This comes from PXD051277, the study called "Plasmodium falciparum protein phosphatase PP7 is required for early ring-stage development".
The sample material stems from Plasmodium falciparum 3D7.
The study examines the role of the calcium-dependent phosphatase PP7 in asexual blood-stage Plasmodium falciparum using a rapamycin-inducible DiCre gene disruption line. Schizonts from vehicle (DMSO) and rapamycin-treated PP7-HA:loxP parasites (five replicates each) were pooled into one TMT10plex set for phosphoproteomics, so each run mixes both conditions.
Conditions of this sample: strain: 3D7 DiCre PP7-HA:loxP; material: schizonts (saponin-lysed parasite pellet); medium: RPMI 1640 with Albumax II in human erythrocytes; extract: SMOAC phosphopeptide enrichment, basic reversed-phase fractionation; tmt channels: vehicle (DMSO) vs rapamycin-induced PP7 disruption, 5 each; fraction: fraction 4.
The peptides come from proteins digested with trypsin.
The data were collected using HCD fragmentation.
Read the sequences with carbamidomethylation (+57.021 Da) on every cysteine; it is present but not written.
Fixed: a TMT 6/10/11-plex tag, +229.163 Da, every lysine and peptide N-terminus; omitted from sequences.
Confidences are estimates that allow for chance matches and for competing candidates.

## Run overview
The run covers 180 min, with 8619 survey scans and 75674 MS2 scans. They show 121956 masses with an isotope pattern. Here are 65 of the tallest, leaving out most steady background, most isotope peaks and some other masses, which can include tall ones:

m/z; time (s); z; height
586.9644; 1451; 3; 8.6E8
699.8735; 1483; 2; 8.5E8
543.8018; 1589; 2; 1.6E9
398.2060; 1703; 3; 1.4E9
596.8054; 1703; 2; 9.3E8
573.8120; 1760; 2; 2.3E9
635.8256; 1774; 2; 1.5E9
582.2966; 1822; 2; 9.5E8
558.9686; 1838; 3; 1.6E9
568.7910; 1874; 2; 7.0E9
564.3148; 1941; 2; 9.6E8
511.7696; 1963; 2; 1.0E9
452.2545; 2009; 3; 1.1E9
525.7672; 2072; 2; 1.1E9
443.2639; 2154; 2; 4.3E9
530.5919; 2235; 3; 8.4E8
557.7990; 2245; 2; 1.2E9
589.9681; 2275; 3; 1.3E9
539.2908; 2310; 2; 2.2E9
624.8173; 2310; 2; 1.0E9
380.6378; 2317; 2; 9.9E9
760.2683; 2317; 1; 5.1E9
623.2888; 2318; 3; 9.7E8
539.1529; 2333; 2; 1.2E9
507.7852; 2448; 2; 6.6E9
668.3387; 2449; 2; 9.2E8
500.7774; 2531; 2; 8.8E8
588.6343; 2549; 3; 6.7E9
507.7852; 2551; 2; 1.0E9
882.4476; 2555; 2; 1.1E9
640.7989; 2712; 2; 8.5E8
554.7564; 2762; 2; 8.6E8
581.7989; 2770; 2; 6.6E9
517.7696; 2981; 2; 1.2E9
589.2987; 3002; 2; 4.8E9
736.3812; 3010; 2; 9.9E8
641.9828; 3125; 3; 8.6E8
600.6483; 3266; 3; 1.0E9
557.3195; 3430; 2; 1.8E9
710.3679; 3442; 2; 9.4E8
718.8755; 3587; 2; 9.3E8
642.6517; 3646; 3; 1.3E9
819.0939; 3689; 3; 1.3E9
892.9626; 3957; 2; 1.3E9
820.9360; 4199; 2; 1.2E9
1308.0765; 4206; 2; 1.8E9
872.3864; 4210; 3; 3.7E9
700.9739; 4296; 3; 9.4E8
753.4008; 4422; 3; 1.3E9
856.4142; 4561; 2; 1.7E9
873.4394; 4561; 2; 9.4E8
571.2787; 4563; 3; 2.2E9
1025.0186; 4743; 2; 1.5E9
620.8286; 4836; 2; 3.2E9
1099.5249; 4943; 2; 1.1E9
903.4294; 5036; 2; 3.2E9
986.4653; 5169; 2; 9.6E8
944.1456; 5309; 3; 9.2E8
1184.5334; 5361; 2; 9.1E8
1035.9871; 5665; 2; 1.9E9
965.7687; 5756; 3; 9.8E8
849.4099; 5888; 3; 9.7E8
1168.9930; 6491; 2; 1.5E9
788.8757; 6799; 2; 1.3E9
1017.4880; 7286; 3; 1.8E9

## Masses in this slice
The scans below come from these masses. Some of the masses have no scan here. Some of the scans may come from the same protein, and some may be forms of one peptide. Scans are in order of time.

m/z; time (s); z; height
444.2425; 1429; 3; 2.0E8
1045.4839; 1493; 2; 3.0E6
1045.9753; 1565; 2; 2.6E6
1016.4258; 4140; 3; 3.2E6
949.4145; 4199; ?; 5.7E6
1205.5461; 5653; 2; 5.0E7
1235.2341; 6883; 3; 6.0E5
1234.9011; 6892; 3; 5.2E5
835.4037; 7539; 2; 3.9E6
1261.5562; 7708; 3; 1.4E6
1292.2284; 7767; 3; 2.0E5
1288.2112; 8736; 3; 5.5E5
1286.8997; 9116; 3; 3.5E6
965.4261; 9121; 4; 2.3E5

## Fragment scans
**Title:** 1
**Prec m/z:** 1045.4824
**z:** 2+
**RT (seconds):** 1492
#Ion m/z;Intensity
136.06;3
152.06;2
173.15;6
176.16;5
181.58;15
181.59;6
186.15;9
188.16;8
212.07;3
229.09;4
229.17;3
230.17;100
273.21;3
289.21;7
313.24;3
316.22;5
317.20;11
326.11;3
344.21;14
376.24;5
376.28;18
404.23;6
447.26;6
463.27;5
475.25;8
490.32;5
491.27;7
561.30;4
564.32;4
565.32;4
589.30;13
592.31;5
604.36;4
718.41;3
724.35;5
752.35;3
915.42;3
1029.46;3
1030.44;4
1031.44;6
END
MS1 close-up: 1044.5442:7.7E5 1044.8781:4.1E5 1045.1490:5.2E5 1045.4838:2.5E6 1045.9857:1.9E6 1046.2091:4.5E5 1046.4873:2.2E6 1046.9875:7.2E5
Candidate peptides: {"SSSTCYDNNNNNNK": "confident"}
From: DUF726-domain-containing protein (PF3D7_1205900, Q8I5Y6)
Fragment matches:
376.28  y1
490.32  y2
604.36  y3
718.41  y4
317.20  b1
404.23  b2
491.27  b3
592.31  b4
752.35  b5
915.42  b6
1030.44  b7
289.21  a1
376.24  a2
463.27  a3
564.32  a4
724.35  a5
230.17  tag ion

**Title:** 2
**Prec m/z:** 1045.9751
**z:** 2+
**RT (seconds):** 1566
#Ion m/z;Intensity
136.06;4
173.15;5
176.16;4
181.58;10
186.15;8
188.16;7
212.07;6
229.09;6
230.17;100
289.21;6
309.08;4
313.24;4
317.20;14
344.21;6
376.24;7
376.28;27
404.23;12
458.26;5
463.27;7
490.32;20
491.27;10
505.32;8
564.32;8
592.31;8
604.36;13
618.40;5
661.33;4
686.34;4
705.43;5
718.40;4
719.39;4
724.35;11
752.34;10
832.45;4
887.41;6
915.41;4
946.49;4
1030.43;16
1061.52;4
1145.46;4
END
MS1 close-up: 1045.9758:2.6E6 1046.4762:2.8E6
Against scan 1, this peptide measures about 0.99 Da heavier. The peaks in common include that scan's b4, b5, b6, b7, y1, y2, y3 and y4.
Candidate peptides: {"SSSTCYDN[Deamidated]NNNNNK": "confident"}
From: DUF726-domain-containing protein (PF3D7_1205900, Q8I5Y6)
Fragment matches:
376.28  y1
490.32  y2
604.36  y3
718.40  y4
832.45  y5
946.49  y6
1061.52  y7
317.20  b1
404.23  b2
491.27  b3
592.31  b4
752.34  b5
915.41  b6
1030.43  b7
1145.46  b8
289.21  a1
376.24  a2
463.27  a3
564.32  a4
724.35  a5
887.41  a6
229.09  int. NN
230.17  tag ion

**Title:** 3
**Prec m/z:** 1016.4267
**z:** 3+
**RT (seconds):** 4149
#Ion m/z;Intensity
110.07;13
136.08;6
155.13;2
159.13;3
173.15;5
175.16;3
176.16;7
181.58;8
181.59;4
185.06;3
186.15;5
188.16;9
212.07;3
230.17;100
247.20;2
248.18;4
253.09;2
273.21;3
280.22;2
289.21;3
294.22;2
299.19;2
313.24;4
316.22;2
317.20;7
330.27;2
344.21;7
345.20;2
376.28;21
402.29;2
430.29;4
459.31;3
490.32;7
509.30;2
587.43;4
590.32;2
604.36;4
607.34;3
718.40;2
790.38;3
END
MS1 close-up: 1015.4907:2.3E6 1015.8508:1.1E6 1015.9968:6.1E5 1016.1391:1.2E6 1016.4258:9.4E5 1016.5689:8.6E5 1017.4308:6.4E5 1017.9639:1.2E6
Candidate peptides: {"SLCKS[Phospho]S[Phospho]S[Phospho]TCYDNNNNNNK": "unlikely", "SLCKS[Phospho]SS[Phospho]T[Phospho]CYDNNNNNNK": "unlikely", "SLCKS[Phospho]S[Phospho]ST[Phospho]CYDNNNNNNK": "unlikely", "SLCKSS[Phospho]S[Phospho]T[Phospho]CYDNNNNNNK": "unlikely"}
From: DUF726-domain-containing protein (PF3D7_1205900, Q8I5Y6), if the peptide is right
Fragment matches (top candidate):
376.28  y1
490.32  y2
604.36  y3
718.40  y4
317.20  b1
430.29  b2
590.32  b3
289.21  a1
402.29  a2
136.08  Y immonium
230.17  tag ion

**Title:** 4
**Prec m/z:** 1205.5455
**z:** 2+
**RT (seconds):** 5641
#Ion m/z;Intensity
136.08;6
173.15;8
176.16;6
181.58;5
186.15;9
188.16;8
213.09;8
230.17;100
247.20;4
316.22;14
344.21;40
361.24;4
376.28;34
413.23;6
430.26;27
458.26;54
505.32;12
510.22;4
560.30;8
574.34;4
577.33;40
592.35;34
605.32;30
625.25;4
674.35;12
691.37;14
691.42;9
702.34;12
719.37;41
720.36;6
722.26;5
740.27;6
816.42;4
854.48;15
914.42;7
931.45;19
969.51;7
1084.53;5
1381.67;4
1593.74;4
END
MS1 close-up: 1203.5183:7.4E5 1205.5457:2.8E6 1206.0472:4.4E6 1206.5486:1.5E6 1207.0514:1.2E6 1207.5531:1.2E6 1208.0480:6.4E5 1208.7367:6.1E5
Candidate peptides: {"NNFNPDIS[Phospho]DDDYVSEK": "confident"}
From: DUF726-domain-containing protein (PF3D7_1205900, Q8I5Y6)
Fragment matches:
376.28  y1
505.32  y2
592.35  y3
691.42  y4
854.48  y5
969.51  y6
1084.53  y7
344.21  b1
458.26  b2
605.32  b3
719.37  b4
816.42  b5
931.45  b6
574.34  y3-H2O
1381.67  y10-H3PO4
1593.74  y12-H3PO4
702.34  b4-NH3
914.42  b6-NH3
316.22  a1
430.26  a2
577.33  a3
691.37  a4
213.09  int. PD
136.08  Y immonium
230.17  tag ion

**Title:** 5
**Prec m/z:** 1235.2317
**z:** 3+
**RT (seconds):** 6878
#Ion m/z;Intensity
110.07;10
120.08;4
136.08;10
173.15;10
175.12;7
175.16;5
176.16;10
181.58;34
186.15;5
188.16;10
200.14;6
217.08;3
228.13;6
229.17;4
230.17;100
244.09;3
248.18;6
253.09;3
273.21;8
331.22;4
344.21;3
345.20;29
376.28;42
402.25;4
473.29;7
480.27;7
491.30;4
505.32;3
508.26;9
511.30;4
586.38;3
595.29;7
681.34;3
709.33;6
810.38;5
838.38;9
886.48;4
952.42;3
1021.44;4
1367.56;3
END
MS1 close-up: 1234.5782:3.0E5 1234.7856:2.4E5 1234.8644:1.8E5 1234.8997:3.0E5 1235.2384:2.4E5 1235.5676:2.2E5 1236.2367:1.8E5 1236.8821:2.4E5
Candidate peptides: {"DYSNENS[Phospho]SEEININIEENYDRFNIDK with an M+1 precursor": "possible", "DYSNENSS[Phospho]EEININIEENYDRFNIDK with an M+1 precursor": "unlikely", "DYSNENSSEEININIEENY[Phospho]DRFNIDK with an M+1 precursor": "unlikely"}
From: DUF726-domain-containing protein (PF3D7_1205900, Q8I5Y6)
Fragment matches (top candidate):
376.28  y1
491.30  y2
511.30  y6++
345.20  b1
508.26  b2
595.29  b3
709.33  b4
838.38  b5
952.42  b6
473.29  y2-H2O
586.38  y3-H2O
1021.44  b7-H3PO4
480.27  a2
681.34  a4
810.38  a5
120.08  F immonium
136.08  Y immonium
230.17  tag ion

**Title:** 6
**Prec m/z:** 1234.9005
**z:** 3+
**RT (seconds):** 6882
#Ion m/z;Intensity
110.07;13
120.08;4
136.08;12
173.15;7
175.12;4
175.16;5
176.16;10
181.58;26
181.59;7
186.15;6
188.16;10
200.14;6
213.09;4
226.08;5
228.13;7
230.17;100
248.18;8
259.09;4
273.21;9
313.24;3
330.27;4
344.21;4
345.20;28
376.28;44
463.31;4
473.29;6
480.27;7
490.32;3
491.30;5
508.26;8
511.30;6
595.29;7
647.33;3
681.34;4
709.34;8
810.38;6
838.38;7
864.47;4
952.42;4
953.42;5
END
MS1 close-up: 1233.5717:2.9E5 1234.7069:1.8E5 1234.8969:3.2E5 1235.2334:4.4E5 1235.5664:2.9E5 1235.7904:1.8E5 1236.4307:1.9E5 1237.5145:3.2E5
Candidate peptides: {"DYSNENS[Phospho]SEEININIEENYDRFNIDK": "possible", "DYSNENSS[Phospho]EEININIEENYDRFNIDK": "possible", "DYSNENSSEEININIEENY[Phospho]DRFNIDK": "unlikely"}
From: DUF726-domain-containing protein (PF3D7_1205900, Q8I5Y6)
Fragment matches (top candidate):
376.28  y1
491.30  y2
511.30  y6++
345.20  b1
508.26  b2
595.29  b3
709.34  b4
838.38  b5
952.42  b6
473.29  y2-H2O
480.27  a2
681.34  a4
810.38  a5
120.08  F immonium
136.08  Y immonium
230.17  tag ion
953.42  b6 13C

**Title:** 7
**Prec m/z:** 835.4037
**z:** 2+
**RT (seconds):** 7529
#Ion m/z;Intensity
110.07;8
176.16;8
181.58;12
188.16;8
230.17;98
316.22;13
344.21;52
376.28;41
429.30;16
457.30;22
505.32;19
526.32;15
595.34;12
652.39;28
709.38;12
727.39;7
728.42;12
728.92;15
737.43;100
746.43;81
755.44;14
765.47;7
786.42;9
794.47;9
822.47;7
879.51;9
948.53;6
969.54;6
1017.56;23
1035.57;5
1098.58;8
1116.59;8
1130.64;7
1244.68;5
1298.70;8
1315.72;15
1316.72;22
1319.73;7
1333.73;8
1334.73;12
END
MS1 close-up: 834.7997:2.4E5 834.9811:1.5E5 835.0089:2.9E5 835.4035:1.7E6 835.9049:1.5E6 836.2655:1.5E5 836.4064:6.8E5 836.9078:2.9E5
Candidate peptides: {"NLS[Phospho]S[Phospho]NIFEK": "confident"}
From: DUF726-domain-containing protein (PF3D7_1205900, Q8I5Y6)
Fragment matches:
376.28  y1
505.32  y2
652.39  y3
765.47  y4
879.51  y5
344.21  b1
457.30  b2
948.53  y6-H3PO4
526.32  b3-H3PO4
316.22  a1
429.30  a2
786.42  precursor-H3PO4++
230.17  tag ion

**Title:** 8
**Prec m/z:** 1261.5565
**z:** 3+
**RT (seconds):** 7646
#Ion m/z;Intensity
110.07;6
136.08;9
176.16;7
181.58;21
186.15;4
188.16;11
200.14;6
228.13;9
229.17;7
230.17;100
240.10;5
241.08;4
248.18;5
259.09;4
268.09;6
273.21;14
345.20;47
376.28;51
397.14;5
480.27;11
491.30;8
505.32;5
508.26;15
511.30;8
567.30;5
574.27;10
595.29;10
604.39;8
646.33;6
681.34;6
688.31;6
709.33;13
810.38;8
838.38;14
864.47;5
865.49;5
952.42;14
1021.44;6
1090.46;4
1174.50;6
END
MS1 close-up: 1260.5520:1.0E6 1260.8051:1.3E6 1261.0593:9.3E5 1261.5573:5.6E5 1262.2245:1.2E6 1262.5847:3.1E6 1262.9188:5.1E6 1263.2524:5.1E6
Candidate peptides: {"DYSNENS[Phospho]S[Phospho]EEININIEENYDRFNIDK": "unlikely", "DYSNENS[Phospho]SEEININIEENY[Phospho]DRFNIDK": "unlikely", "DYSNENSS[Phospho]EEININIEENY[Phospho]DRFNIDK": "unlikely"}
From: DUF726-domain-containing protein (PF3D7_1205900, Q8I5Y6)
Fragment matches (top candidate):
376.28  y1
491.30  y2
604.39  y3
865.49  y5
511.30  y6++
345.20  b1
508.26  b2
595.29  b3
709.33  b4
838.38  b5
952.42  b6
1021.44  b7-H3PO4
480.27  a2
567.30  a3
681.34  a4
810.38  a5
200.14  int. IN-CO
228.13  int. IN
241.08  int. EE-H2O
259.09  int. EE
136.08  Y immonium
230.17  tag ion

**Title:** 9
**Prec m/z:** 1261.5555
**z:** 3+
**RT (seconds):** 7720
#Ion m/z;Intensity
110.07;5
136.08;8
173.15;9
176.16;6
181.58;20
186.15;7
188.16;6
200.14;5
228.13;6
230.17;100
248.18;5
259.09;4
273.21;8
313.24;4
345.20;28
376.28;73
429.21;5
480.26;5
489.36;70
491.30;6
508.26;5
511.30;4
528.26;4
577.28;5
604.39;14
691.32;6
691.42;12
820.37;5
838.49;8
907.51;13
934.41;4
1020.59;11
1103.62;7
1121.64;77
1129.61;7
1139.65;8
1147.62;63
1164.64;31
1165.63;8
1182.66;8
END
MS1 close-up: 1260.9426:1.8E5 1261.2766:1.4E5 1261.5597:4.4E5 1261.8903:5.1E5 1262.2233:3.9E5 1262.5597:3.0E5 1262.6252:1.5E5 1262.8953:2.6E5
Candidate peptides: {"DYS[Phospho]NENSSEEININIEENY[Phospho]DRFNIDK": "unlikely", "DYS[Phospho]NENS[Phospho]SEEININIEENYDRFNIDK": "unlikely", "DYS[Phospho]NENSS[Phospho]EEININIEENYDRFNIDK": "unlikely"}
From: DUF726-domain-containing protein (PF3D7_1205900, Q8I5Y6)
Fragment matches (top candidate):
376.28  y1
491.30  y2
604.39  y3
511.30  y6++
345.20  b1
508.26  b2
577.28  b3-H3PO4
691.32  b4-H3PO4
820.37  b5-H3PO4
934.41  b6-H3PO4
480.26  a2
136.08  Y immonium
230.17  tag ion

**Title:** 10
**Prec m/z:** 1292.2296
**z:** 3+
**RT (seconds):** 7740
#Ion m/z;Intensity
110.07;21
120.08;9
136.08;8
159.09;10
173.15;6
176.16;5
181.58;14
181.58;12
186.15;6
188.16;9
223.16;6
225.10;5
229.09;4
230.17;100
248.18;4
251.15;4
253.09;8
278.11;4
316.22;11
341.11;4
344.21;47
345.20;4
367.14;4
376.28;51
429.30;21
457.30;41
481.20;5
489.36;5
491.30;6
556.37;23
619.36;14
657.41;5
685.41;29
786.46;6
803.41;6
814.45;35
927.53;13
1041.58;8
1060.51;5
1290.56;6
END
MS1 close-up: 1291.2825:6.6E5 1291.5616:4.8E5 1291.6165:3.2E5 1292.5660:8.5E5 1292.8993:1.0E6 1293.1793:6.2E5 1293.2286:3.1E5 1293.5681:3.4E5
Candidate peptides: {"NIVEELNNEM[Oxidation]DFWQNDHIDDEQS[Phospho]DQDK": "confident"}
From: DUF726-domain-containing protein (PF3D7_1205900, Q8I5Y6)
Fragment matches:
376.28  y1
491.30  y2
619.36  y3
344.21  b1
457.30  b2
556.37  b3
685.41  b4
814.45  b5
927.53  b6
1041.58  b7
803.41  y5-H3PO4
1060.51  y7-H3PO4
1290.56  y9-H3PO4
316.22  a1
429.30  a2
657.41  a4
786.46  a5
223.16  int. HI-CO
225.10  int. DH-CO
229.09  int. NN
251.15  int. HI
253.09  int. DH
367.14  int. NDH
481.20  int. DHID
110.07  H immonium
120.08  F immonium
159.09  W immonium
230.17  tag ion

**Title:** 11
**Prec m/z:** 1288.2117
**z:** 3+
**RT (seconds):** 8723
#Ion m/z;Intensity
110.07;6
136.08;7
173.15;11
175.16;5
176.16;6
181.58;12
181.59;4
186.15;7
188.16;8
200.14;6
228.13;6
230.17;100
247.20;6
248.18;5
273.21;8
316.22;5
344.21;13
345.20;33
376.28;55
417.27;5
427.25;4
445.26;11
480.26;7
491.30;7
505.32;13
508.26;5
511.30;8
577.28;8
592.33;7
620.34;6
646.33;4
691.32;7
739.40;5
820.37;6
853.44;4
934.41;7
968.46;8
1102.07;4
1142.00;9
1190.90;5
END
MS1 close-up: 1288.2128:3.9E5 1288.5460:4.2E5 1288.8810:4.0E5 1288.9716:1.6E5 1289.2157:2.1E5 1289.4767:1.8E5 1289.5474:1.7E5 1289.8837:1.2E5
Candidate peptides: {"DYS[Phospho]NENS[Phospho]S[Phospho]EEININIEENYDRFNIDK": "unlikely", "DYS[Phospho]NENSS[Phospho]EEININIEENY[Phospho]DRFNIDK": "unlikely", "DYS[Phospho]NENS[Phospho]SEEININIEENY[Phospho]DRFNIDK": "unlikely"}
From: DUF726-domain-containing protein (PF3D7_1205900, Q8I5Y6)
Fragment matches (top candidate):
376.28  y1
491.30  y2
511.30  y6++
345.20  b1
508.26  b2
577.28  b3-H3PO4
691.32  b4-H3PO4
820.37  b5-H3PO4
934.41  b6-H3PO4
480.26  a2
136.08  Y immonium
230.17  tag ion

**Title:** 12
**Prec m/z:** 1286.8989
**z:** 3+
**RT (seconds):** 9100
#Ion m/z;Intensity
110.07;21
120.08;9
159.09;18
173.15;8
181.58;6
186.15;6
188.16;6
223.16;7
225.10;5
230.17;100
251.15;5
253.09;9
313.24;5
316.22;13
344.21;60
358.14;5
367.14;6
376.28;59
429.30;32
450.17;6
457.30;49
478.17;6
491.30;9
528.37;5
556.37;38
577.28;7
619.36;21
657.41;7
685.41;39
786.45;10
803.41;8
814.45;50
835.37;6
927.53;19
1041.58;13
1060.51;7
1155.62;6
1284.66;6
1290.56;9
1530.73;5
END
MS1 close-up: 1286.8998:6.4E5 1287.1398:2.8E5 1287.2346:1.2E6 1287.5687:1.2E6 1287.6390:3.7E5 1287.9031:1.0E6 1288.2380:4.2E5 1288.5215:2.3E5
Against scan 10, the neutral mass is about 15.99 Da lighter. The peaks in common include scan 10's b3, b4, b5, b6, b7, y1, y2 and y3.
Candidate peptides: {"NIVEELNNEMDFWQNDHIDDEQS[Phospho]DQDK": "confident"}
From: DUF726-domain-containing protein (PF3D7_1205900, Q8I5Y6)
Fragment matches:
376.28  y1
491.30  y2
619.36  y3
344.21  b1
457.30  b2
556.37  b3
685.41  b4
814.45  b5
927.53  b6
1041.58  b7
1155.62  b8
1284.66  b9
1530.73  b11
803.41  y5-H3PO4
1060.51  y7-H3PO4
1290.56  y9-H3PO4
316.22  a1
429.30  a2
528.37  a3
657.41  a4
786.45  a5
223.16  int. HI-CO
225.10  int. DH-CO
251.15  int. HI
253.09  int. DH
358.14  int. NNE
367.14  int. NDH
110.07  H immonium
120.08  F immonium
159.09  W immonium
230.17  tag ion

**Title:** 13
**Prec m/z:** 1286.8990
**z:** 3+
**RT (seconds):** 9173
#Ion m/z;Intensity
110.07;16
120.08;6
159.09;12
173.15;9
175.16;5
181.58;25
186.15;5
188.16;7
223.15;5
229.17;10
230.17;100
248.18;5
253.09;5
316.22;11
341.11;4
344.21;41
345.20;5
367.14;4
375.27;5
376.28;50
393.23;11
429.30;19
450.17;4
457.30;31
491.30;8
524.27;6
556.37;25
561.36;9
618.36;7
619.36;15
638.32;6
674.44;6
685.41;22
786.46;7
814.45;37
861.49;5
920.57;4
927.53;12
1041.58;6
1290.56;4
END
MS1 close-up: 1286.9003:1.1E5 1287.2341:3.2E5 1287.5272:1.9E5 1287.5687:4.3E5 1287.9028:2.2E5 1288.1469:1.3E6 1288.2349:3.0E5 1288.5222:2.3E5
Same precursor as scan 12. Recurring here: that scan's b3, b4, b5, b6, b7, y1, y2 and y3.
Candidate peptides: {"NIVEELNNEMDFWQNDHIDDEQS[Phospho]DQDK": "probable"}
From: DUF726-domain-containing protein (PF3D7_1205900, Q8I5Y6)
Fragment matches:
376.28  y1
491.30  y2
619.36  y3
344.21  b1
457.30  b2
556.37  b3
685.41  b4
814.45  b5
927.53  b6
1041.58  b7
1290.56  y9-H3PO4
316.22  a1
429.30  a2
786.46  a5
253.09  int. DH
367.14  int. NDH
110.07  H immonium
120.08  F immonium
159.09  W immonium
230.17  tag ion

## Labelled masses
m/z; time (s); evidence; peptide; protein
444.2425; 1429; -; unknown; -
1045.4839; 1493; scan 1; SSSTCYDNNNNNNK; DUF726-domain-containing protein (Q8I5Y6)
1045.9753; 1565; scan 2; SSSTCYDN[Deamidated]NNNNNK; DUF726-domain-containing protein (Q8I5Y6)
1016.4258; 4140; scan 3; SLCKS[Phospho]S[Phospho]S[Phospho]TCYDNNNNNNK (only a guess); DUF726-domain-containing protein (Q8I5Y6), if the peptide is right
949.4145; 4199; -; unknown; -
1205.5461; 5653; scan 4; NNFNPDIS[Phospho]DDDYVSEK; DUF726-domain-containing protein (Q8I5Y6)
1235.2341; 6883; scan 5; DYSNENS[Phospho]SEEININIEENYDRFNIDK with an M+1 precursor (site uncertain); DUF726-domain-containing protein (Q8I5Y6)
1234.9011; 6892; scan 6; DYSNENS[Phospho]SEEININIEENYDRFNIDK (site uncertain); DUF726-domain-containing protein (Q8I5Y6)
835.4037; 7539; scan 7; NLS[Phospho]S[Phospho]NIFEK; DUF726-domain-containing protein (Q8I5Y6)
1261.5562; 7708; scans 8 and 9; DYSNENS[Phospho]S[Phospho]EEININIEENYDRFNIDK (site uncertain); DUF726-domain-containing protein (Q8I5Y6)
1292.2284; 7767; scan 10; NIVEELNNEM[Oxidation]DFWQNDHIDDEQS[Phospho]DQDK; DUF726-domain-containing protein (Q8I5Y6)
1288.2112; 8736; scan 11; DYS[Phospho]NENS[Phospho]S[Phospho]EEININIEENYDRFNIDK (site uncertain); DUF726-domain-containing protein (Q8I5Y6)
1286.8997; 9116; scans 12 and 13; NIVEELNNEMDFWQNDHIDDEQS[Phospho]DQDK; DUF726-domain-containing protein (Q8I5Y6)
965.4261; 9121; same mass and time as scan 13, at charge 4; NIVEELNNEMDFWQNDHIDDEQS[Phospho]DQDK; DUF726-domain-containing protein (Q8I5Y6)

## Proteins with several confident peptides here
- Scans 1, 2, 4, 5, 6, 7, 8, 9, 10, 11, 12 and 13: 5 peptides of DUF726-domain-containing protein (PF3D7_1205900, Q8I5Y6). These scans cover residues 4-19, 78-91, 103-128, 186-194 and 351-377 of its 1082 residues. Scan 3 may belong here too.